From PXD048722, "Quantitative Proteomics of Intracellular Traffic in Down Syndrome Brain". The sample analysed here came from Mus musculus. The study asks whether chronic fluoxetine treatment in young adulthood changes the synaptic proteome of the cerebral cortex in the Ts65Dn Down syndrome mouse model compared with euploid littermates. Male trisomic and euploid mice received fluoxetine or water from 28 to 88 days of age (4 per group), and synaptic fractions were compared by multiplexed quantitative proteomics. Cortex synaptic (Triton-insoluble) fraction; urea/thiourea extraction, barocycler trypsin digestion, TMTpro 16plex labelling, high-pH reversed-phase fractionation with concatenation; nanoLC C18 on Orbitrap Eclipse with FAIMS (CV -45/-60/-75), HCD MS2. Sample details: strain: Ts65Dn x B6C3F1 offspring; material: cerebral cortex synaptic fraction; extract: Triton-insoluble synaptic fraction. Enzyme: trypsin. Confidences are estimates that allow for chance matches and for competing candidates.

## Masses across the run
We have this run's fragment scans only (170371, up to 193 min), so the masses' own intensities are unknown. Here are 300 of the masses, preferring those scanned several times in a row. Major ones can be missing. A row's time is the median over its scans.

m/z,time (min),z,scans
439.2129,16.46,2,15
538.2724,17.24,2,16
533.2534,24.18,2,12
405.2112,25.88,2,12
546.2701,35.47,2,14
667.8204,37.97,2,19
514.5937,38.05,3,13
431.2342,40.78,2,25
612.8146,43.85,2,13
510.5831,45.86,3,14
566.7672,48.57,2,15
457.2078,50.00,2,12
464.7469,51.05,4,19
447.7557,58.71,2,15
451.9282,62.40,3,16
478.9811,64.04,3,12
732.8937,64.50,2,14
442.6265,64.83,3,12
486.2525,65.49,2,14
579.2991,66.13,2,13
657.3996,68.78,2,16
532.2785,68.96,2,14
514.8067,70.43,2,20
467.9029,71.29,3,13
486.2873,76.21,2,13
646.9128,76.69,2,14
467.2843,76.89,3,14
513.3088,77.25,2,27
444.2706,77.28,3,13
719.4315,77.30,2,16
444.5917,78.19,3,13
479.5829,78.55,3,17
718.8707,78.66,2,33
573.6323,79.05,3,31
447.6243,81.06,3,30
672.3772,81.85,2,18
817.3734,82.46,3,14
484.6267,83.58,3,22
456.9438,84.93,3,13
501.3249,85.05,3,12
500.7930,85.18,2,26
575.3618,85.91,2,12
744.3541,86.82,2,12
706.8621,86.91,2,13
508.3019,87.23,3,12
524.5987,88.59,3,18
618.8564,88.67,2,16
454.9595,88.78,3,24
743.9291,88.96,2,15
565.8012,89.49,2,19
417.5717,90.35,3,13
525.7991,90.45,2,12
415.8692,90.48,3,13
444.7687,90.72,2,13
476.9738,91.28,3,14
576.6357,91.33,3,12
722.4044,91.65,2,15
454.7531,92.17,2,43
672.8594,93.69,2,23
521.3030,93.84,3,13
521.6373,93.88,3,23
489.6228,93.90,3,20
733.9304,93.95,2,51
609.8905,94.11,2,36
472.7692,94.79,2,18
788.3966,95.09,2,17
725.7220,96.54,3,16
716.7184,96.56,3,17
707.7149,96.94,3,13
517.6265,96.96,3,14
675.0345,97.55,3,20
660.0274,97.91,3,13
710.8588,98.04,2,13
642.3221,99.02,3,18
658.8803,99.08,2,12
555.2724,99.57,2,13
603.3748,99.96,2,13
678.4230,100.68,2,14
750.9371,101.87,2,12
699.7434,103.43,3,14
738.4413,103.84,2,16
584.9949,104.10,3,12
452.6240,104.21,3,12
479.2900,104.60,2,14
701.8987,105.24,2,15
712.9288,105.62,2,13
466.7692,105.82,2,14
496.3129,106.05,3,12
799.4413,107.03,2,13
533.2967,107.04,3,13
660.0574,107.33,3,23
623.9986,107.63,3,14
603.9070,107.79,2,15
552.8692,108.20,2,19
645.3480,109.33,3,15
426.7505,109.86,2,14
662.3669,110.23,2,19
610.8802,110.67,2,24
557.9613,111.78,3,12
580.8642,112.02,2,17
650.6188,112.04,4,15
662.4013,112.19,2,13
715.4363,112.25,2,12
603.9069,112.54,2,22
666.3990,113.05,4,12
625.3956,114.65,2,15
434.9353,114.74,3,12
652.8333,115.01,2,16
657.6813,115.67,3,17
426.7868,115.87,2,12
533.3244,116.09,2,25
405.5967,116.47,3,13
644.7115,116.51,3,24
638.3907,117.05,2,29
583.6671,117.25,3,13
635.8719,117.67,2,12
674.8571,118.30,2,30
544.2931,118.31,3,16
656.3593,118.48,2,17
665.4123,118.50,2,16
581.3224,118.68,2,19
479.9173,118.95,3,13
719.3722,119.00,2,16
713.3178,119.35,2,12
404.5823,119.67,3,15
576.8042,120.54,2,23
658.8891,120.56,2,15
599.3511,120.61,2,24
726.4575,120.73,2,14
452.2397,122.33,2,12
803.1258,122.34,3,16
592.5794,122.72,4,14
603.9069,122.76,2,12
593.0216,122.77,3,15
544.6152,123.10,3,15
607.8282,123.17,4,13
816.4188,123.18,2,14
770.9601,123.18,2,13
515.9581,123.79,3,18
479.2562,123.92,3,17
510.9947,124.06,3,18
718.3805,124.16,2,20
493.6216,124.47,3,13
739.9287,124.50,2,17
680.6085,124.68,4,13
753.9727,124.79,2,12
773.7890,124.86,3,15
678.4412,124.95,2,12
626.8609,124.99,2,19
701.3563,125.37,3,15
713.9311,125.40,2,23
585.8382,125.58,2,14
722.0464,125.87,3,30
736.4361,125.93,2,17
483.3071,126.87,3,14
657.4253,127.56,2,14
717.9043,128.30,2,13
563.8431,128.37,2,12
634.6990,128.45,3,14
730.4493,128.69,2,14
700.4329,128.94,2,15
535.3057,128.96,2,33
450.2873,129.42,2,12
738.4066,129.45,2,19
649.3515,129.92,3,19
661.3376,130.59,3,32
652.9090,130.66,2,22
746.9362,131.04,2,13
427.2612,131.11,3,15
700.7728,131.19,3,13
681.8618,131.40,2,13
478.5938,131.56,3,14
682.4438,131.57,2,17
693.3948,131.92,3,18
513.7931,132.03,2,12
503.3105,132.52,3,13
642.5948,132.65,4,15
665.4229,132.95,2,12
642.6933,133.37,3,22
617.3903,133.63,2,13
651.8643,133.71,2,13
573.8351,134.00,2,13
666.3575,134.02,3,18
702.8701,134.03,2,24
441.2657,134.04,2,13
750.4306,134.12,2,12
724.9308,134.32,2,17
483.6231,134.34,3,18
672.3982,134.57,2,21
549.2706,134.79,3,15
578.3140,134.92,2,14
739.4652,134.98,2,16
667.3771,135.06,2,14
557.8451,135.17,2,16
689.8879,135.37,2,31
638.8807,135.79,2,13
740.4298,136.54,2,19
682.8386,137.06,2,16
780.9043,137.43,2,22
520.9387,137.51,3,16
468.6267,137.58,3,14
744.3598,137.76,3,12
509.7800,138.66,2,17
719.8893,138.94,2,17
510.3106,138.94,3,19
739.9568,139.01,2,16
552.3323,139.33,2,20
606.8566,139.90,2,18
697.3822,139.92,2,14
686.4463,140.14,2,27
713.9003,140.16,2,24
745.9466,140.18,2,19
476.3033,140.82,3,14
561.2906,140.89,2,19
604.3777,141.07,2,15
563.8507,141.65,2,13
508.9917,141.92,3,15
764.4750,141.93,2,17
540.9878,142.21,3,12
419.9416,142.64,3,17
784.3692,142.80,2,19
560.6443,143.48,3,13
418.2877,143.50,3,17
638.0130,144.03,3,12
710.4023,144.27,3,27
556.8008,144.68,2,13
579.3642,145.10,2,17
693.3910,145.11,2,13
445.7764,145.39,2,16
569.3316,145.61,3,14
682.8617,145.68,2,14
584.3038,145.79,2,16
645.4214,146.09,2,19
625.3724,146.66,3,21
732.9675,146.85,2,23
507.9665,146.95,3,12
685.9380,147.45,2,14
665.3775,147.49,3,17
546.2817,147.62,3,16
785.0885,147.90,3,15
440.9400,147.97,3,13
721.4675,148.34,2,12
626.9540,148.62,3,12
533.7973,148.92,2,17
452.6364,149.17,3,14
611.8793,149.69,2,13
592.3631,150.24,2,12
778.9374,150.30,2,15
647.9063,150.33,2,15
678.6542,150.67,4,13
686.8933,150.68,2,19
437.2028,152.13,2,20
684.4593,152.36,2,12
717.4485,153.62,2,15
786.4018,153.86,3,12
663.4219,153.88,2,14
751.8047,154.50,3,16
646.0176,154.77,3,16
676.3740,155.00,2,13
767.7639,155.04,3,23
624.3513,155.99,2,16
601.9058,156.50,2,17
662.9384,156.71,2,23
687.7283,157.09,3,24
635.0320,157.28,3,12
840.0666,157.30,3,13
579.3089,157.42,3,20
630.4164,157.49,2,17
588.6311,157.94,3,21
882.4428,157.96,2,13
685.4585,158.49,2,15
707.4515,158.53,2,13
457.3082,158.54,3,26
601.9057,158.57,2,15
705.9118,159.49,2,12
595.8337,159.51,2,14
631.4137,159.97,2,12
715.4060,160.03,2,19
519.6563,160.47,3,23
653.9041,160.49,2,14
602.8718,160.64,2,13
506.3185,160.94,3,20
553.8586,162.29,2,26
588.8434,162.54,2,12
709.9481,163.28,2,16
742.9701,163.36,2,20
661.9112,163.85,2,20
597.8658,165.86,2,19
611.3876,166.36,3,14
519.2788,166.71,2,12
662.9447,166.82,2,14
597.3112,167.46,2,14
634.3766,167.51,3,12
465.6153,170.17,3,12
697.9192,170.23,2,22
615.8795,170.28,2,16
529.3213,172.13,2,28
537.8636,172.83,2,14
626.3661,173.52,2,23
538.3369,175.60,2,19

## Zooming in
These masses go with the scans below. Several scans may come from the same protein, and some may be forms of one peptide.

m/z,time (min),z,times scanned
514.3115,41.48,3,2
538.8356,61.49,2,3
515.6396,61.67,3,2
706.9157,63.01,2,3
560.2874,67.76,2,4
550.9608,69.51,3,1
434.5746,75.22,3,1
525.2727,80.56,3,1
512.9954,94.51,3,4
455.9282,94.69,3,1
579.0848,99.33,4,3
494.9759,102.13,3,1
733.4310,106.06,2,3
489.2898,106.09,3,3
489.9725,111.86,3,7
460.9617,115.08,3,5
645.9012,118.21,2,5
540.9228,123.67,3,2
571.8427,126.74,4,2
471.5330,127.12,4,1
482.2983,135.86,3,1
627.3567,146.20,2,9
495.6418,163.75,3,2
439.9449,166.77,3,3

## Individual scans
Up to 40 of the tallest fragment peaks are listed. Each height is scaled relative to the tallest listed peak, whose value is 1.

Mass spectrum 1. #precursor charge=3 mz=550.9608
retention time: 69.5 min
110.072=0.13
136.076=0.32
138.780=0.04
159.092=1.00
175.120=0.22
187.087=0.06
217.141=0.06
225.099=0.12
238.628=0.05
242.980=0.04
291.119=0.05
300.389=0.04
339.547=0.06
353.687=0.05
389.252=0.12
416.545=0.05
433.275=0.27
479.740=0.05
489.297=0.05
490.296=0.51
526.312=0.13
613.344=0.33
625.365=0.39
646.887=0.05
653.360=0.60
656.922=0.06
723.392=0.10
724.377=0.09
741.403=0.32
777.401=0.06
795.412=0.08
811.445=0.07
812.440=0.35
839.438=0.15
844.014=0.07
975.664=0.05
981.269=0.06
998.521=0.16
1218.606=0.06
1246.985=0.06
Hits:
- [TMTpro]-QGYWAQSHTLR 0.99
Protein: TBC1 domain family member 24 (Tbc1d24, Q3UUG6)
Identified fragments: y1 175.120 | y3 389.252 | y4 526.312 | y5 613.344 | y6 741.403 | y7 812.440 | y8 998.521 | y10 1218.606 | b1 433.275 | b2 490.296 | b3 653.360 | b4 839.438 | y6-H2O 723.392 | y6-NH3 724.377 | y7-NH3 795.412 | a3 625.365 | a4 811.445 | int. SH 225.099 | imm. H 110.072 | imm. Y 136.076 | imm. W 159.092

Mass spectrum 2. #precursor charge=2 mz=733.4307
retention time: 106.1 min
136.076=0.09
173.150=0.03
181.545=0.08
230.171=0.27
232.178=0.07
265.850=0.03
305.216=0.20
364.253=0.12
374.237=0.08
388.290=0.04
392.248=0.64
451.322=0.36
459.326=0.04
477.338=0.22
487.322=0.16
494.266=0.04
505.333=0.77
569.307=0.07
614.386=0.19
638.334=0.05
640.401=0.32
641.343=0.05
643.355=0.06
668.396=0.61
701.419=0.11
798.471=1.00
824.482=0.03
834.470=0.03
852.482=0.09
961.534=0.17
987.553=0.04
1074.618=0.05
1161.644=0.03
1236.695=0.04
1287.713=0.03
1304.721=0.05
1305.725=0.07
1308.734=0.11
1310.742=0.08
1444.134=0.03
Hits:
- [TMTpro]-SLYPSYK[TMTpro] 0.99
Protein: Guanine deaminase (Gda, Q9R111)
Identified fragments: y1 451.322 | y2 614.386 | y3 701.419 | y4 798.471 | y5 961.534 | y6 1074.618 | b1 392.248 | b2 505.333 | b3 668.396 | b5 852.482 | b2-H2O 487.322 | b5-H2O 834.470 | a1 364.253 | a2 477.338 | a3 640.401 | a5 824.482 | imm. Y 136.076 | cleaved tag 305.216

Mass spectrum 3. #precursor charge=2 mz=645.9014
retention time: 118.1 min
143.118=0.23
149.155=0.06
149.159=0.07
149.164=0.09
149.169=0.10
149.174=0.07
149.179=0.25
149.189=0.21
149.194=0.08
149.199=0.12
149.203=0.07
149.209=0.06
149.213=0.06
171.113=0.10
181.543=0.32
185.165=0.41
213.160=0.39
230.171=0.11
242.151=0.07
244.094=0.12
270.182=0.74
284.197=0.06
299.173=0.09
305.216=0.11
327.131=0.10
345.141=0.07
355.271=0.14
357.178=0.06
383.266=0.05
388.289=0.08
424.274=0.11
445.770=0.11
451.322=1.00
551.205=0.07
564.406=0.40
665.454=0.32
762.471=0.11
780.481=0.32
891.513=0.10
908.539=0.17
Hits:
- VLGLQDTIK[TMTpro] 0.99
Protein: Paralemmin-1 (Palm, Q9Z0P4)
Identified fragments: y1 451.322 | y2 564.406 | y3 665.454 | y4 780.481 | y5 908.539 | b2 213.160 | b3 270.182 | b4 383.266 | y4-H2O 762.471 | y5-NH3 891.513 | y5-H2O(2+) 445.770 | a2 185.165 | a4 355.271 | int. LG-CO 143.118 | int. LG 171.113 | int. LQ 242.151 | int. QD 244.094 | int. LGL 284.197 | int. GLQ 299.173 | int. QDT-H2O 327.131 | int. QDT 345.141 | int. LQD 357.178 | cleaved tag 305.216

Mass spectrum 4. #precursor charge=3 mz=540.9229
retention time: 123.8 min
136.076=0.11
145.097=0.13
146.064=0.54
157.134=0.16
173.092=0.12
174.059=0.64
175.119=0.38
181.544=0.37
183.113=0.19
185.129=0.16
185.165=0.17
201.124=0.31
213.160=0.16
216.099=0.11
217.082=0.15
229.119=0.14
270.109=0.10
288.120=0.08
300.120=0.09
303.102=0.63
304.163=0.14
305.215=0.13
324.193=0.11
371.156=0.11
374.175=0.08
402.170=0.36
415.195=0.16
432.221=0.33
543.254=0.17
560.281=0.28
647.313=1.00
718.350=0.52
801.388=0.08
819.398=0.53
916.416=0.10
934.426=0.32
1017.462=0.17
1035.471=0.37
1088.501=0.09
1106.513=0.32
Hits:
- [Acetyl]-MEVLATDTASQQER 0.99
Protein: Paralemmin-1 (Palm, Q9Z0P4)
Identified fragments: y1 175.119 | y2 304.163 | y3 432.221 | y4 560.281 | y5 647.313 | y6 718.350 | y7 819.398 | y8 934.426 | y9 1035.471 | y10 1106.513 | b1 174.059 | b2 303.102 | b3 402.170 | y3-NH3 415.195 | y4-NH3 543.254 | y7-H2O 801.388 | y8-H2O 916.416 | y9-H2O 1017.462 | y10-H2O 1088.501 | a1 146.064 | a3 374.175 | int. AT-CO 145.097 | int. LA-CO 157.134 | int. AT 173.092 | int. LA 185.129 | int. VL-CO 185.165 | int. EV-CO 201.124 | int. VL 213.160 | int. SQ 216.099 | int. TD 217.082 | int. EV 229.119 | int. ATD-H2O 270.109 | int. ATD 288.120

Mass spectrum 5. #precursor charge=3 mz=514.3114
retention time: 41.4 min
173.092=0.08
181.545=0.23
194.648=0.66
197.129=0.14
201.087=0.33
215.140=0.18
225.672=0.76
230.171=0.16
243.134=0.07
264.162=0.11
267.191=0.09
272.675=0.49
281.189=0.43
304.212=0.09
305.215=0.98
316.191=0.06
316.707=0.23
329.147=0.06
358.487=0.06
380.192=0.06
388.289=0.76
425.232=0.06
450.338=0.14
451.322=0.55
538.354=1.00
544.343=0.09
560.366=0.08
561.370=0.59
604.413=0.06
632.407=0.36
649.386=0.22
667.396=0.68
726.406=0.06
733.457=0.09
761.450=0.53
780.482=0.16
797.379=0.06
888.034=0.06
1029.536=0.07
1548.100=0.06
Hits:
- K[TMTpro]QAEIESK[TMTpro] 0.90
Protein: Paralemmin-1 (Palm, Q9Z0P4)
Identified fragments: y1 451.322 | y2 538.354 | y3 667.396 | y4 780.482 | b2 561.370 | b2(2+) 281.189 | b3 632.407 | b3(2+) 316.707 | b4 761.450 | y3-H2O 649.386 | b2-NH3 544.343 | b2-NH3(2+) 272.675 | a3 604.413 | a4 733.457 | int. AE-CO 173.092 | int. AE 201.087 | int. EI-CO 215.140 | int. EI 243.134 | int. QAE 329.147 | cleaved tag 305.215

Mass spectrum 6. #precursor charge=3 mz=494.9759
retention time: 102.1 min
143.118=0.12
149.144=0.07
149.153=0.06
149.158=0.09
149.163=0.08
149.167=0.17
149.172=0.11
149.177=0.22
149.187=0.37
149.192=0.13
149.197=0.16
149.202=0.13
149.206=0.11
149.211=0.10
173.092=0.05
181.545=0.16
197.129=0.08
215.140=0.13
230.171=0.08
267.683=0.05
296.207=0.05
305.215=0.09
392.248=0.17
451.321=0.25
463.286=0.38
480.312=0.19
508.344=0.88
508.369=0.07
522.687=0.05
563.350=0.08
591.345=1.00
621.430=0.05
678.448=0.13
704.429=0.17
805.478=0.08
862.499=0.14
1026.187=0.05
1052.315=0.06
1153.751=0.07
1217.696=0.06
Hits:
- [TMTpro]-SAQLTGLGK[TMTpro] 0.99
Protein: Protein sidekick-2 (Sdk2, Q6V4S5)
Identified fragments: y1 451.321 | y2 508.344 | y3 621.430 | y4 678.448 | b1 392.248 | b2 463.286 | b3 591.345 | b4 704.429 | b5 805.478 | b6 862.499 | a3 563.350 | int. LT-H2O 197.129 | int. LT 215.140 | cleaved tag 305.215

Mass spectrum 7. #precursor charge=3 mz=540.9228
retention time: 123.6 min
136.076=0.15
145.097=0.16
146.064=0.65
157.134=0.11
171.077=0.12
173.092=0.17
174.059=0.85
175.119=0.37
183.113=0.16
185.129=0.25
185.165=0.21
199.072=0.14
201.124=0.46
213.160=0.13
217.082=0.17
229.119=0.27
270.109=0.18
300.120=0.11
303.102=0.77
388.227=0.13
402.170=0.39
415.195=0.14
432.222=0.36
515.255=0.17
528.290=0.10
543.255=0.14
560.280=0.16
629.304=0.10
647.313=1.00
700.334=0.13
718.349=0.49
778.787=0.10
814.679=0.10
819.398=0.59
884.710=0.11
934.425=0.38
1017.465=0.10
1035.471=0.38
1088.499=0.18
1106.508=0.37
Same precursor as scan 4 and at about the same time. Recurring here: that scan's y3, y4, y5, y6, y7, y8, y9 and y10.
Hits:
- [Acetyl]-MEVLATDTASQQER 0.99
Protein: Paralemmin-1 (Palm, Q9Z0P4)
Identified fragments: y1 175.119 | y3 432.222 | y4 560.280 | y5 647.313 | y6 718.349 | y7 819.398 | y8 934.425 | y9 1035.471 | y10 1106.508 | b1 174.059 | b2 303.102 | b3 402.170 | b4 515.255 | y3-NH3 415.195 | y4-NH3 543.255 | y5-H2O 629.304 | y6-H2O 700.334 | y9-H2O 1017.465 | y10-H2O 1088.499 | a1 146.064 | int. AT-CO 145.097 | int. LA-CO 157.134 | int. AT 173.092 | int. LA 185.129 | int. VL-CO 185.165 | int. TD-H2O 199.072 | int. EV-CO 201.124 | int. VL 213.160 | int. TD 217.082 | int. EV 229.119

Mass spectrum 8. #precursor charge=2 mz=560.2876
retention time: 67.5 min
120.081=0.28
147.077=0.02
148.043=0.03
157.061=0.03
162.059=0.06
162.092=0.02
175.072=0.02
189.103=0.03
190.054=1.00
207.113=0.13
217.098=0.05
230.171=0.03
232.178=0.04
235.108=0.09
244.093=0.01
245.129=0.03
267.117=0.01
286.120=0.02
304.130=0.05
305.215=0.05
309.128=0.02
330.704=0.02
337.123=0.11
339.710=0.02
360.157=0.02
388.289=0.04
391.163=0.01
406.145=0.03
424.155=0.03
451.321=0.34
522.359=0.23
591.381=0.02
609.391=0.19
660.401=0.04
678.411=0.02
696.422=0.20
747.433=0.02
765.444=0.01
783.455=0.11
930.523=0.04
Hits:
- [Acetyl]-M[Oxidation]FSSSAK[TMTpro] 0.99
Protein: Small ribosomal subunit protein eS7 (Rps7, P62082)
Identified fragments: y1 451.321 | y2 522.359 | y3 609.391 | y4 696.422 | y5 783.455 | y6 930.523 | b1 190.054 | b2 337.123 | b3 424.155 | y3-H2O 591.381 | y4-H2O 678.411 | y4-H2O(2+) 339.710 | y5-H2O 765.444 | b3-CH4SO 360.157 | b3-H2O 406.145 | a1 162.059 | a2 309.128 | int. SS-CO 147.077 | int. SS-H2O 157.061 | int. SS 175.072 | int. FS-CO 207.113 | int. FS-H2O 217.098 | int. FS 235.108 | imm. F 120.081 | cleaved tag 305.215

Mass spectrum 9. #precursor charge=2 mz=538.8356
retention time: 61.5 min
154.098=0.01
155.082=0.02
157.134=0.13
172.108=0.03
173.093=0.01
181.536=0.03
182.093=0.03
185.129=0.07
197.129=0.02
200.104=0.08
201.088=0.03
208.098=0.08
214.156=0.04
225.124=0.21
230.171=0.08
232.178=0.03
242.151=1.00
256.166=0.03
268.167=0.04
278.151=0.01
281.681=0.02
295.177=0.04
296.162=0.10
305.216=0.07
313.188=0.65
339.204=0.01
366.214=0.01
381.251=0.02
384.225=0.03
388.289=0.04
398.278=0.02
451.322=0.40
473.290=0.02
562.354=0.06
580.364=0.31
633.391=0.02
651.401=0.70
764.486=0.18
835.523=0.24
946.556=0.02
Hits:
- LQAIAEK[TMTpro] 0.95
Protein: Paralemmin-1 (Palm, Q9Z0P4) (or a close relative)
Identified fragments: y1 451.322 | y2 580.364 | y3 651.401 | y4 764.486 | y5 835.523 | b2 242.151 | b3 313.188 | y2-H2O 562.354 | y3-H2O 633.391 | y6-NH3 946.556 | y6-H2O(2+) 473.290 | b2-NH3 225.124 | b3-H2O 295.177 | b3-NH3 296.162 | a2 214.156 | int. AI-CO 157.134 | int. QA-CO 172.108 | int. AE-CO 173.093 | int. AI 185.129 | int. QA 200.104 | int. AE 201.088 | int. AIA 256.166 | int. QAIA 384.225 | cleaved tag 305.216

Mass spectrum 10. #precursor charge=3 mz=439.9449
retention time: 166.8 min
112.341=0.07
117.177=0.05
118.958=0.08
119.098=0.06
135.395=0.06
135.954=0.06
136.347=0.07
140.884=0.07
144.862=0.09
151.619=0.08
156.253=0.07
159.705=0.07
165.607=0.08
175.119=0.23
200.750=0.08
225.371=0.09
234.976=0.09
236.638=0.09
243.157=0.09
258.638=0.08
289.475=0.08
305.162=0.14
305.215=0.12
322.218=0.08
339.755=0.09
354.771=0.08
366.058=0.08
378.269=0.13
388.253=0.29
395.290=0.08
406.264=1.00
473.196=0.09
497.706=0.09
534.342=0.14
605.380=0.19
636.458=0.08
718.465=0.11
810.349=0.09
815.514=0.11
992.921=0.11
Hits:
- [TMTpro]-TPPLALVFR 0.99
Protein: Guanine deaminase (Gda, Q9R111)
Identified fragments: y1 175.119 | y4 534.342 | y5 605.380 | y6 718.465 | y7 815.514 | b1 406.264 | y2-NH3 305.162 | a1 378.269 | cleaved tag 305.215

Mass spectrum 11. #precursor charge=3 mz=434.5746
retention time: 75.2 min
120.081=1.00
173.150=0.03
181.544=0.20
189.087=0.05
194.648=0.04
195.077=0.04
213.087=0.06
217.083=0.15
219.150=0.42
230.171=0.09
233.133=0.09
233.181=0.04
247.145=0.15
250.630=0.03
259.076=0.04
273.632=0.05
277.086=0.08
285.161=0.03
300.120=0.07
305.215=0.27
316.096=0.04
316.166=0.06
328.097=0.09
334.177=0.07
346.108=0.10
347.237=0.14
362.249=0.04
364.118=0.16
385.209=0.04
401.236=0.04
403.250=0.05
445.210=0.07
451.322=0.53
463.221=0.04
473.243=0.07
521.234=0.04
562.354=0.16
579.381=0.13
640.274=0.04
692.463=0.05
Hits:
- FVSEM[Oxidation]LQK[TMTpro] 0.99
Protein: Guanine deaminase (Gda, Q9R111)
Identified fragments: y1 451.322 | y2 579.381 | y3 692.463 | b2 247.145 | b3 334.177 | b4 463.221 | y2-NH3 562.354 | b3-H2O 316.166 | b4-H2O 445.210 | a2 219.150 | int. SE-CO 189.087 | int. SE 217.083 | int. EM[Oxidation]-H2O 259.076 | int. EM[Oxidation] 277.086 | int. SEM[Oxidation]-H2O 346.108 | int. SEM[Oxidation] 364.118 | imm. F 120.081 | cleaved tag 305.215

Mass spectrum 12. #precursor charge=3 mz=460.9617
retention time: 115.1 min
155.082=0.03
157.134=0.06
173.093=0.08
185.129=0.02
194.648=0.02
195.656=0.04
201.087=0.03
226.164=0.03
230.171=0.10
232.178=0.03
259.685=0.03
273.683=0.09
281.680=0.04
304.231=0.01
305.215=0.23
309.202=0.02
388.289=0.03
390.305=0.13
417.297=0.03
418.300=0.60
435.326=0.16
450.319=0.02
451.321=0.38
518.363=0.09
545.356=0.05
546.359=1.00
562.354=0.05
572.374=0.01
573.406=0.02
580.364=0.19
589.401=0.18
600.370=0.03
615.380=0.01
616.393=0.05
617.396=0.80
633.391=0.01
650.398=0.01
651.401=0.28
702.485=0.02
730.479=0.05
Compared with scan 9, the neutral mass is about 304.21 Da heavier. Recurring here: that scan's y1, y2 and y3. Shifted by that mass: scan 9's b2 to 546.359, b3 to 617.396.
Hits:
- [TMTpro]-LQAIAEK[TMTpro] 0.85
- [TMTpro]-LQALAEK[TMTpro] 0.15
Protein: Paralemmin-1 (Palm, Q9Z0P4) (or a close relative)
Identified fragments for the first candidate: y1 451.321 | y1(2+) 226.164 | y2 580.364 | y3 651.401 | b1 418.300 | b2 546.359 | b3 617.396 | b4 730.479 | y2-H2O 562.354 | y2-H2O(2+) 281.680 | y3-H2O 633.391 | b3-NH3 600.370 | a1 390.305 | a2 518.363 | a3 589.401 | a4 702.485 | int. AI-CO 157.134 | int. AE-CO 173.093 | int. AI 185.129 | int. AE 201.087 | cleaved tag 305.215

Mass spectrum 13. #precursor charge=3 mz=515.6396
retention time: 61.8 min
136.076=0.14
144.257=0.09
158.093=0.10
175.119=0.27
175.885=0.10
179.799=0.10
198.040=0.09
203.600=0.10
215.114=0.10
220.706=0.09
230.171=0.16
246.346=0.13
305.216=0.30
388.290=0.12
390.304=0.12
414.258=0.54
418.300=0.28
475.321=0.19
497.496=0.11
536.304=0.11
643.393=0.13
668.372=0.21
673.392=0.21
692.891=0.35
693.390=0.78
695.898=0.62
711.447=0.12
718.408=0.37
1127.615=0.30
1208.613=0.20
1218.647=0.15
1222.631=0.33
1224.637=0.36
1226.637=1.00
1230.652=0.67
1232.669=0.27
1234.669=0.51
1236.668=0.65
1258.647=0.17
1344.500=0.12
Hits:
- [TMTpro]-IGQDYK[TMTpro]GR 0.95
Protein: Versican core protein (Vcan, Q62059)
Identified fragments: y1 175.119 | y4(2+) 414.258 | y7 1127.615 | b1 418.300 | b2 475.321 | b4 718.408 | y1-NH3 158.093 | y2-NH3 215.114 | a1 390.304 | imm. Y 136.076 | cleaved tag 305.216

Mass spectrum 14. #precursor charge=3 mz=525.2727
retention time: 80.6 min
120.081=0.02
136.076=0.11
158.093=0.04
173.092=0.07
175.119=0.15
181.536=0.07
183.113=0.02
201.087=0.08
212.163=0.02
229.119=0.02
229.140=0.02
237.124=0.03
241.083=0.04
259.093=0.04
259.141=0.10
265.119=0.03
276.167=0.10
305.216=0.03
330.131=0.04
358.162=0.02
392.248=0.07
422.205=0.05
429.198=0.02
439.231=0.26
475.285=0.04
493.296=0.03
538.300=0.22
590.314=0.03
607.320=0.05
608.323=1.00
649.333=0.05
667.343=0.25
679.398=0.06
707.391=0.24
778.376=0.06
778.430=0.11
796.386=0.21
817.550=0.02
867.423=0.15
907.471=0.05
Hits:
- [TMTpro]-STDVAEEVYTR 0.99
Protein: Guanine deaminase (Gda, Q9R111)
Identified fragments: y1 175.119 | y2 276.167 | y3 439.231 | y4 538.300 | y5 667.343 | y6 796.386 | y7 867.423 | b1 392.248 | b2 493.296 | b3 608.323 | b4 707.391 | b5 778.430 | b6 907.471 | y1-NH3 158.093 | y2-NH3 259.141 | y3-NH3 422.205 | y5-H2O 649.333 | y6-H2O 778.376 | b2-H2O 475.285 | b3-H2O 590.314 | a4 679.398 | int. AE-CO 173.092 | int. AE 201.087 | int. EV 229.119 | int. YT-CO 237.124 | int. EE-H2O 241.083 | int. EE 259.093 | int. YT 265.119 | int. AEE 330.131 | int. EEV 358.162 | int. VAEE 429.198 | imm. Y 136.076 | cleaved tag 305.216

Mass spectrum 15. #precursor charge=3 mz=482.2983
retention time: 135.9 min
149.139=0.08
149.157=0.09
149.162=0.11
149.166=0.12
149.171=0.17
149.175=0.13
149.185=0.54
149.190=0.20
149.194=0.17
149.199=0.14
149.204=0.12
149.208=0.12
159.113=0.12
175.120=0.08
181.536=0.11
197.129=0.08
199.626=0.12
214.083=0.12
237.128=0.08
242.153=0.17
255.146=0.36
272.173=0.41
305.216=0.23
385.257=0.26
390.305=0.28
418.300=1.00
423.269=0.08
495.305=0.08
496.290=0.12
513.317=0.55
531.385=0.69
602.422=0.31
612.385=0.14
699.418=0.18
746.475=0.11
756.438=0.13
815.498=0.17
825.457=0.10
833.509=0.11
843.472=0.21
Hits:
- [TMTpro]-ILASGSVQLPR 0.99
Protein: Protein sidekick-2 (Sdk2, Q6V4S5)
Identified fragments: y1 175.120 | y2 272.173 | y3 385.257 | y4 513.317 | y5 612.385 | y6 699.418 | y7 756.438 | y8 843.472 | b1 418.300 | b2 531.385 | b3 602.422 | b5 746.475 | b6 833.509 | y2-NH3 255.146 | y4-H2O 495.305 | y4-NH3 496.290 | y8-H2O 825.457 | b6-H2O 815.498 | a1 390.305 | int. QL 242.153 | cleaved tag 305.216

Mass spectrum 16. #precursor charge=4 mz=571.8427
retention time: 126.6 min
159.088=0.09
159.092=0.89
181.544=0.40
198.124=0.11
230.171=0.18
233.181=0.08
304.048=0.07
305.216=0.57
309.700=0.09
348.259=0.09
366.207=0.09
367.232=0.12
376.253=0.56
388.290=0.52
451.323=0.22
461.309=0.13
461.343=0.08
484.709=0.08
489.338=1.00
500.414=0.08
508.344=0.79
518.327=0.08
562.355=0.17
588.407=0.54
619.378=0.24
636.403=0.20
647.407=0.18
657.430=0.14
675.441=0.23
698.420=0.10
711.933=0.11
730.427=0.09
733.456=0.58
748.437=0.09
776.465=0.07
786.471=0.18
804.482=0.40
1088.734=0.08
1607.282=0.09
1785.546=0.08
Hits:
- [TMTpro]-ALVSEWK[TMTpro]EPQGK[TMTpro] 0.99
Protein: DNA damage-binding protein 1 (Ddb1, Q3U1J4)
Identified fragments: y1 451.323 | y2 508.344 | y3 636.403 | y4 733.456 | y4(2+) 367.232 | b1 376.253 | b2 489.338 | b3 588.407 | b4 675.441 | b5 804.482 | b7(2+) 711.933 | b8(2+) 776.465 | y3-NH3 619.378 | b4-H2O 657.430 | b5-H2O 786.471 | a1 348.259 | a2 461.343 | int. K[TMTpro]E 562.355 | int. EWK[TMTpro]-H2O 730.427 | int. EWK[TMTpro] 748.437 | imm. W 159.092 | cleaved tag 305.216

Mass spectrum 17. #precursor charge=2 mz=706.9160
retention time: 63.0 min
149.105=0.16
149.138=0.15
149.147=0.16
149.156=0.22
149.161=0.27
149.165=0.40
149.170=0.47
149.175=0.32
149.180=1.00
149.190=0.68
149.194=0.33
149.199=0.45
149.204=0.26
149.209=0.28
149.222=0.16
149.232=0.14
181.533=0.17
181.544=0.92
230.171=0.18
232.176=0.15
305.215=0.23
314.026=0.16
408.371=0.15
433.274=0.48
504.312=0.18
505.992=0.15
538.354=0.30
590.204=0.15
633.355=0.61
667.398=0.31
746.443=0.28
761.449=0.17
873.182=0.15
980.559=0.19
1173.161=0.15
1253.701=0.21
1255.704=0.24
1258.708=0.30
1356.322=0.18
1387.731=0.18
Compared with scan 5, this peptide measures about 128.09 Da lighter. The peaks in common include that scan's y2 and y3. Moved by the same mass: that scan's b2 to 433.274 (b1 here), b3 to 504.312 (b2 here), b4 to 633.355 (b3 here).
Hits:
- [TMTpro]-QAEIESK[TMTpro] 0.95
Protein: Paralemmin-1 (Palm, Q9Z0P4)
Identified fragments: y2 538.354 | y3 667.398 | y6 980.559 | b1 433.274 | b2 504.312 | b3 633.355 | b4 746.443 | cleaved tag 305.215

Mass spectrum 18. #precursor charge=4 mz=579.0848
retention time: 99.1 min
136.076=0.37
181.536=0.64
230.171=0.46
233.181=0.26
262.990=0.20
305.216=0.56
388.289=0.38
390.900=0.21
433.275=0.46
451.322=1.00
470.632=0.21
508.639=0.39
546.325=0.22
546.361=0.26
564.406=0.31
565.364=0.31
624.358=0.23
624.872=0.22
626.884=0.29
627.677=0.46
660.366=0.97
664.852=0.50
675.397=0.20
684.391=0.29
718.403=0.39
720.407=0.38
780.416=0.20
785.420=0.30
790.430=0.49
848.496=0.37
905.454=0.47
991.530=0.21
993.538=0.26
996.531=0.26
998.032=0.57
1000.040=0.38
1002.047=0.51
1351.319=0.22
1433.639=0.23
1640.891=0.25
Hits:
- [TMTpro]-QLEDDRRQLQYLK[TMTpro] 0.99
Protein: Paralemmin-1 (Palm, Q9Z0P4)
Identified fragments: y1 451.322 | y2 564.406 | y7(2+) 626.884 | y9(3+) 508.639 | b1 433.275 | b2 546.361 | b3 675.397 | b4 790.430 | b5 905.454 | b8-NH3(2+) 664.852 | b10-NH3(2+) 785.420 | imm. Y 136.076 | cleaved tag 305.216

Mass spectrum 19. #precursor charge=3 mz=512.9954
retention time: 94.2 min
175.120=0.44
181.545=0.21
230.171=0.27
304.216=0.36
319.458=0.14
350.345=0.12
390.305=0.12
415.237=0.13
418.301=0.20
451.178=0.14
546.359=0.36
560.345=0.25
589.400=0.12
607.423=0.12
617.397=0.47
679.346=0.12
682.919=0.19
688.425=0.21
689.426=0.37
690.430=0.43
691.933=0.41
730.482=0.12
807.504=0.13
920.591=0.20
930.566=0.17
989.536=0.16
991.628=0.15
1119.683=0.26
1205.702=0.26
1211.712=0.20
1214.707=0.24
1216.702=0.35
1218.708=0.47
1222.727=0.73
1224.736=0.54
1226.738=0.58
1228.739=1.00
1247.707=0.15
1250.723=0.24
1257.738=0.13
Compared with scan 12, this peptide measures about 156.10 Da heavier. The peaks in common include that scan's b1, b2, b3 and b4. Shifted by that mass, divided by the ion's charge: that scan's y1 to 607.423 (y2 here), y1(2+) to 304.216 (y2(2+) here), y3 to 807.504 (y4 here).
Hits:
- [TMTpro]-LQAIAEK[TMTpro]R 0.85
- [TMTpro]-LQALAEK[TMTpro]R 0.15
Protein: Paralemmin-1 (Palm, Q9Z0P4) (or a close relative)
Identified fragments for the first candidate: y1 175.120 | y2 607.423 | y2(2+) 304.216 | y4 807.504 | y5 920.591 | y6 991.628 | y7 1119.683 | y7(2+) 560.345 | b1 418.301 | b2 546.359 | b3 617.397 | b4 730.482 | b6 930.566 | a1 390.305 | a3 589.400

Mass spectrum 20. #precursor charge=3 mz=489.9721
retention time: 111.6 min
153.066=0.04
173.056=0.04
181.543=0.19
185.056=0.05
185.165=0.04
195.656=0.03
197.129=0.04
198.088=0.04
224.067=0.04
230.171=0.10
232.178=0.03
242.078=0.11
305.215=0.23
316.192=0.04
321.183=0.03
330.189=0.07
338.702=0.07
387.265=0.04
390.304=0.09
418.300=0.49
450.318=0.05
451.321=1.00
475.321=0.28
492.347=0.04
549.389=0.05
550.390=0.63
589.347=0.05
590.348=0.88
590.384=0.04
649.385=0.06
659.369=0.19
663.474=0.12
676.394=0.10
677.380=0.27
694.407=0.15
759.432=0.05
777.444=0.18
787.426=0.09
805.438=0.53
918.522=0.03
Hits:
- [TMTpro]-LGDSQLVK[TMTpro] 0.99
Protein: DNA damage-binding protein 1 (Ddb1, Q3U1J4)
Identified fragments: y1 451.321 | y2 550.390 | y3 663.474 | b1 418.300 | b2 475.321 | b3 590.348 | b4 677.380 | b5 805.438 | b6 918.522 | b4-H2O 659.369 | b5-H2O 787.426 | a1 390.304 | a4 649.385 | a5 777.444 | int. GD 173.056 | cleaved tag 305.215

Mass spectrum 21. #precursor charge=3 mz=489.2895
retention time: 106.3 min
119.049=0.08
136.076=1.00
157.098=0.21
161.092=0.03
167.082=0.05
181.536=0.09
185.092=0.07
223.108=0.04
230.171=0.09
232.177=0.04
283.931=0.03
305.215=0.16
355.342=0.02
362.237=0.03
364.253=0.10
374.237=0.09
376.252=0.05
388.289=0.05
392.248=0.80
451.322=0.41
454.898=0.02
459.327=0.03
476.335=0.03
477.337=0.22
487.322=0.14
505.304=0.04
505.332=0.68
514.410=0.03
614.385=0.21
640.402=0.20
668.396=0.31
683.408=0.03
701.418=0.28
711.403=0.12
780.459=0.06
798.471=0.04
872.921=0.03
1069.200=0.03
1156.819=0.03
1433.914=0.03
Same neutral mass as scan 2, at another charge and at about the same time. The peaks in common include scan 2's b1, b2, b3, y1, y2, y3 and y4.
Hits:
- [TMTpro]-SLYPSYK[TMTpro] 0.99
Protein: Guanine deaminase (Gda, Q9R111)
Identified fragments: y1 451.322 | y2 614.385 | y3 701.418 | y4 798.471 | b1 392.248 | b2 505.332 | b3 668.396 | y3-H2O 683.408 | y4-H2O 780.459 | b2-H2O 487.322 | a1 364.253 | a2 477.337 | a3 640.402 | int. PS-CO 157.098 | int. PS-H2O 167.082 | int. PS 185.092 | imm. Y 136.076 | cleaved tag 305.215

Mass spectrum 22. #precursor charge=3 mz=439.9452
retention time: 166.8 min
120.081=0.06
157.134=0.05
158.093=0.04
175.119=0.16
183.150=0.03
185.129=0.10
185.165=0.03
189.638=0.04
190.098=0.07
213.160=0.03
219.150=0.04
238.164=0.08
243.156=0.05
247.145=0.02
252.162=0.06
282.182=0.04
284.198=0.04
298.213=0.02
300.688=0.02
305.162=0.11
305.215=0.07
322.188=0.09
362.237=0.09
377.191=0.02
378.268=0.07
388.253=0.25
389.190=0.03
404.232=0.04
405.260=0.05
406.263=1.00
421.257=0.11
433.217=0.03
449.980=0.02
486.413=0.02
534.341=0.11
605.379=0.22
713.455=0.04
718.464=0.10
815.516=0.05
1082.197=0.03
Same precursor as scan 10 and at about the same time. Recurring here: that scan's b1, y1, y4, y5, y6 and y7.
Hits:
- [TMTpro]-TPPLALVFR 0.99
Protein: Guanine deaminase (Gda, Q9R111)
Identified fragments: y1 175.119 | y2 322.188 | y3 421.257 | y4 534.341 | y5 605.379 | y6 718.464 | y7 815.516 | b1 406.263 | b4 713.455 | y1-NH3 158.093 | y2-NH3 305.162 | y3-NH3 404.232 | a1 378.268 | int. LA-CO 157.134 | int. LA 185.129 | int. LV-CO 185.165 | int. LV 213.160 | int. VF-CO 219.150 | int. VF 247.145 | int. PLA 282.182 | int. ALV 284.198 | int. LAL 298.213 | imm. F 120.081 | cleaved tag 305.215

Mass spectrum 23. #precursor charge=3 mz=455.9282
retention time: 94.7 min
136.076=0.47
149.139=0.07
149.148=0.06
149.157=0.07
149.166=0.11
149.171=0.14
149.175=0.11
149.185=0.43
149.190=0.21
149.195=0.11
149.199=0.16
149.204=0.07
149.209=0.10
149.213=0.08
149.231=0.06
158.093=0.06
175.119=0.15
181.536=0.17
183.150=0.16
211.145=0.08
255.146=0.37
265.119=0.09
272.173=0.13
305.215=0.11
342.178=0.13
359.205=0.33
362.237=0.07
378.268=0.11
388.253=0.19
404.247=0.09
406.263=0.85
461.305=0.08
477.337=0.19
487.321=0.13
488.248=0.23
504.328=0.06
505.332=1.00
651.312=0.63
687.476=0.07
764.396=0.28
Hits:
- [TMTpro]-TVPLYESPR 0.99
Protein: DNA damage-binding protein 1 (Ddb1, Q3U1J4)
Identified fragments: y1 175.119 | y2 272.173 | y3 359.205 | y4 488.248 | y5 651.312 | y6 764.396 | b1 406.263 | b2 505.332 | y1-NH3 158.093 | y2-NH3 255.146 | y3-NH3 342.178 | b2-H2O 487.321 | a1 378.268 | a2 477.337 | int. PL-CO 183.150 | int. PL 211.145 | imm. Y 136.076 | cleaved tag 305.215

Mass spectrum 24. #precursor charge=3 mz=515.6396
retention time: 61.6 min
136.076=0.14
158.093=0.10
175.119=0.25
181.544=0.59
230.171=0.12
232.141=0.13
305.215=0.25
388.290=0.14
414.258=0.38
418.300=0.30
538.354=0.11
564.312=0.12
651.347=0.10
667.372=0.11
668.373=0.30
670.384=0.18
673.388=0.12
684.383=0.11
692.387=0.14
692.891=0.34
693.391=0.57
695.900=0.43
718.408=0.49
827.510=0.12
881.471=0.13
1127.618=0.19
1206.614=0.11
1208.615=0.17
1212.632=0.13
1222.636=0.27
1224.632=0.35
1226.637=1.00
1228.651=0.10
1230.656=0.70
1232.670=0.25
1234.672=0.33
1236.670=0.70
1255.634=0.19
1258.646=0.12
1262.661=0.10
The same precursor as scan 13 and at about the same time. The peaks in common include that scan's b1, b4, y1, y4(2+) and y7.
Hits:
- [TMTpro]-IGQDYK[TMTpro]GR 0.99
Protein: Versican core protein (Vcan, Q62059)
Identified fragments: y1 175.119 | y2 232.141 | y4 827.510 | y4(2+) 414.258 | y7 1127.618 | y7(2+) 564.312 | b1 418.300 | b4 718.408 | b5 881.471 | y1-NH3 158.093 | imm. Y 136.076 | cleaved tag 305.215

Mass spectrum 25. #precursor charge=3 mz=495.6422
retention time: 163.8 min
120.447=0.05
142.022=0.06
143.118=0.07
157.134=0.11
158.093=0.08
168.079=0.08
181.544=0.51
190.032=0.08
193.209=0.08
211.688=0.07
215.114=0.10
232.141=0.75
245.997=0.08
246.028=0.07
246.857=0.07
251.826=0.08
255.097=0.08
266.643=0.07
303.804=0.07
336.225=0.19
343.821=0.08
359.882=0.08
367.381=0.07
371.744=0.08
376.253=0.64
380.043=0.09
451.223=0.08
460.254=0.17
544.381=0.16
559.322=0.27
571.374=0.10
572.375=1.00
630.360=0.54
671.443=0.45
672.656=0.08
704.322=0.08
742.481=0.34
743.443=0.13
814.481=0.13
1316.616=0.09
Hits:
- [TMTpro]-APVVAIAVLDGR 0.99
Protein: Lethal(2) giant larvae protein homolog 1 (Llgl1, Q80Y17)
Identified fragments: y2 232.141 | y4 460.254 | y5 559.322 | y6 630.360 | y7 743.443 | y8 814.481 | b1 376.253 | b3 572.375 | b4 671.443 | b5 742.481 | y1-NH3 158.093 | y2-NH3 215.114 | a3 544.381

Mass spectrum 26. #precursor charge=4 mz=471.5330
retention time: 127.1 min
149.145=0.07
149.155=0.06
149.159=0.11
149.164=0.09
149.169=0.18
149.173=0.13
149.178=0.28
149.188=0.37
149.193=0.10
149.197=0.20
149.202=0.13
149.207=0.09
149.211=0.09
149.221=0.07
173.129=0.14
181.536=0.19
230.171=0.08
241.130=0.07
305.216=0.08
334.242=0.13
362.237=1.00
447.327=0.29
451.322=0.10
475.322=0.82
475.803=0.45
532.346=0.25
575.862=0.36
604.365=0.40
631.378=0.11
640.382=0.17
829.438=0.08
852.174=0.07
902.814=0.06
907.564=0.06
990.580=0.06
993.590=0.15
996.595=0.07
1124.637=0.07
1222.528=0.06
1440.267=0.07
Hits:
- [TMTpro]-GLEESITRLEK[TMTpro] 0.99
Protein: Paralemmin-1 (Palm, Q9Z0P4)
Identified fragments: y1 451.322 | y5(2+) 475.803 | y6(2+) 532.346 | y7(2+) 575.862 | y8(2+) 640.382 | b1 362.237 | b2 475.322 | b3 604.365 | y8-H2O(2+) 631.378 | a1 334.242 | a2 447.327 | cleaved tag 305.216

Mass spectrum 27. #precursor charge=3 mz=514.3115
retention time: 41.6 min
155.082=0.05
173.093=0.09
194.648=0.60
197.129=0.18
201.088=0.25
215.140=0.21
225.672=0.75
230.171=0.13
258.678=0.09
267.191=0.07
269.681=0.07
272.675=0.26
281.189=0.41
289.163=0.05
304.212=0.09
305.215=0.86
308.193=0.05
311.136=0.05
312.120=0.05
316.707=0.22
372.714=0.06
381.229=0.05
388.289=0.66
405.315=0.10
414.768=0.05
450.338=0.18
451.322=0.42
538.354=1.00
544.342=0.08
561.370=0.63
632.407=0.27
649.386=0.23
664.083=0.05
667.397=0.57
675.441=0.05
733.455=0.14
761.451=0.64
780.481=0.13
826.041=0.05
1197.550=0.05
Same precursor as scan 5 and at about the same time. The peaks in common include scan 5's b2(2+), b3, b3(2+), b4, y1, y2, y3 and y4.
Hits:
- K[TMTpro]QAEIESK[TMTpro] 0.90
Protein: Paralemmin-1 (Palm, Q9Z0P4)
Identified fragments: y1 451.322 | y2 538.354 | y2(2+) 269.681 | y3 667.397 | y4 780.481 | b2 561.370 | b2(2+) 281.189 | b3 632.407 | b3(2+) 316.707 | b4 761.451 | b4(2+) 381.229 | y3-H2O 649.386 | b2-NH3 544.342 | b2-NH3(2+) 272.675 | b3-NH3(2+) 308.193 | b4-NH3(2+) 372.714 | a1 405.315 | a4 733.455 | int. AE-CO 173.093 | int. AE 201.088 | cleaved tag 305.215

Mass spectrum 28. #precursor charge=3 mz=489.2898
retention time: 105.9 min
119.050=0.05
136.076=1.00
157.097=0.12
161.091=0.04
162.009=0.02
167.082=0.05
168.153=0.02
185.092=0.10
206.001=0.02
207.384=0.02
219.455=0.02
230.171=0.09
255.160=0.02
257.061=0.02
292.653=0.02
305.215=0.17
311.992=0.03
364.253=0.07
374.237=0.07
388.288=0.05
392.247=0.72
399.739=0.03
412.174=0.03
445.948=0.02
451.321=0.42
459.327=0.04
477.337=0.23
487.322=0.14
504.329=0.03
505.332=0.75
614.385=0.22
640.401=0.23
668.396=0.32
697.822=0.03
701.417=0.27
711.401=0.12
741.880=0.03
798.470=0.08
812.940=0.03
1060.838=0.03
Same neutral mass as scan 2, at another charge and at about the same time. Shared peaks include scan 2's b1, b2, b3, y1, y2, y3 and y4.
Hits:
- [TMTpro]-SLYPSYK[TMTpro] 0.99
Protein: Guanine deaminase (Gda, Q9R111)
Identified fragments: y1 451.321 | y2 614.385 | y3 701.417 | y4 798.470 | y4(2+) 399.739 | b1 392.247 | b2 505.332 | b3 668.396 | b2-H2O 487.322 | a1 364.253 | a2 477.337 | a3 640.401 | int. PS-CO 157.097 | int. PS-H2O 167.082 | int. PS 185.092 | imm. Y 136.076 | cleaved tag 305.215

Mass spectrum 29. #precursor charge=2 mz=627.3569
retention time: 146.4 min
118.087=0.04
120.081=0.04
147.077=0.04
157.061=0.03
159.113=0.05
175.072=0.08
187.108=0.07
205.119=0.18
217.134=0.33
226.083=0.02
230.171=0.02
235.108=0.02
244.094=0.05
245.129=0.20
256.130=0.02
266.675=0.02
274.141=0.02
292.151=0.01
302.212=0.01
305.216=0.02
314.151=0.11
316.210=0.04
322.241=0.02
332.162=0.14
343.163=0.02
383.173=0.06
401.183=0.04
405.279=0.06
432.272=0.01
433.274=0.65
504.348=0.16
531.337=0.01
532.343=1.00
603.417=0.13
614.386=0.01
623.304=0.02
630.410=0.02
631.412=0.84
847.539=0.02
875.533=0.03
Hits:
- [TMTpro]-QVVPFSSSV 0.99
Protein: Guanine deaminase (Gda, Q9R111)
Identified fragments: y1 118.087 | y2 205.119 | y3 292.151 | y6 623.304 | b1 433.274 | b2 532.343 | b3 631.412 | b5 875.533 | y2-H2O 187.108 | y3-H2O 274.141 | b3-NH3 614.386 | a1 405.279 | a2 504.348 | a3 603.417 | a5 847.539 | int. SS-CO 147.077 | int. SS-H2O 157.061 | int. SS 175.072 | int. PF-CO 217.134 | int. FS 235.108 | int. PF 245.129 | int. PFS-H2O 314.151 | int. PFS 332.162 | imm. F 120.081 | cleaved tag 305.216

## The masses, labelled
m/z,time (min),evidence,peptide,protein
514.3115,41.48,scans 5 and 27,K[TMTpro]QAEIESK[TMTpro],Palm
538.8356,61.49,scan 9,LQAIAEK[TMTpro],Palm (or a close relative)
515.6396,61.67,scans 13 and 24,[TMTpro]-IGQDYK[TMTpro]GR,Vcan
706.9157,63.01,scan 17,[TMTpro]-QAEIESK[TMTpro],Palm
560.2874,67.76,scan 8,[Acetyl]-M[Oxidation]FSSSAK[TMTpro],Rps7
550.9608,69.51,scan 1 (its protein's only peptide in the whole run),[TMTpro]-QGYWAQSHTLR,Tbc1d24 (rests on one peptide)
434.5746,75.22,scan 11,FVSEM[Oxidation]LQK[TMTpro],Gda
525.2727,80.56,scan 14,[TMTpro]-STDVAEEVYTR,Gda
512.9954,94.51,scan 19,[TMTpro]-LQAIAEK[TMTpro]R,Palm (or a close relative)
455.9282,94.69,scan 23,[TMTpro]-TVPLYESPR,Ddb1
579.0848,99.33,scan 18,[TMTpro]-QLEDDRRQLQYLK[TMTpro],Palm
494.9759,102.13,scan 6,[TMTpro]-SAQLTGLGK[TMTpro],Sdk2
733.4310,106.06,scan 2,[TMTpro]-SLYPSYK[TMTpro],Gda
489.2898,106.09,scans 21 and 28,[TMTpro]-SLYPSYK[TMTpro],Gda
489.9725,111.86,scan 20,[TMTpro]-LGDSQLVK[TMTpro],Ddb1
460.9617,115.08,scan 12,[TMTpro]-LQAIAEK[TMTpro],Palm (or a close relative)
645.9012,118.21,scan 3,VLGLQDTIK[TMTpro],Palm
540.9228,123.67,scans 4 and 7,[Acetyl]-MEVLATDTASQQER,Palm
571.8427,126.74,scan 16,[TMTpro]-ALVSEWK[TMTpro]EPQGK[TMTpro],Ddb1
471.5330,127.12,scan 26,[TMTpro]-GLEESITRLEK[TMTpro],Palm
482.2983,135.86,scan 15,[TMTpro]-ILASGSVQLPR,Sdk2
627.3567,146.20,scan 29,[TMTpro]-QVVPFSSSV,Gda
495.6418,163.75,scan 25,[TMTpro]-APVVAIAVLDGR,Llgl1
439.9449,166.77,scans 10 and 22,[TMTpro]-TPPLALVFR,Gda

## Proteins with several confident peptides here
- Scans 2, 10, 11, 14, 21, 22, 28 and 29: 5 peptides of Guanine deaminase (Gda, Q9R111). These scans cover residues 6-14, 116-126, 194-201, 253-259 and 446-454 of its 454 residues.
- Scans 3, 4, 5, 7, 9, 12, 17, 18, 19, 26 and 27: 8 peptides of Paralemmin-1 (Palm, Q9Z0P4). These scans cover residues 1-22, 24-31, 34-46, 83-93 and 316-324 of its 383 residues. 2 of the peptides could also come from a close relative.
- Scans 6 and 15: 2 peptides of Protein sidekick-2 (Sdk2, Q6V4S5). These scans cover residues 445-455 and 1264-1272 of its 2176 residues.
- Scans 16, 20 and 23: 3 peptides of DNA damage-binding protein 1 (Ddb1, Q3U1J4). These scans cover residues 328-335, 485-496 and 714-722 of its 1140 residues.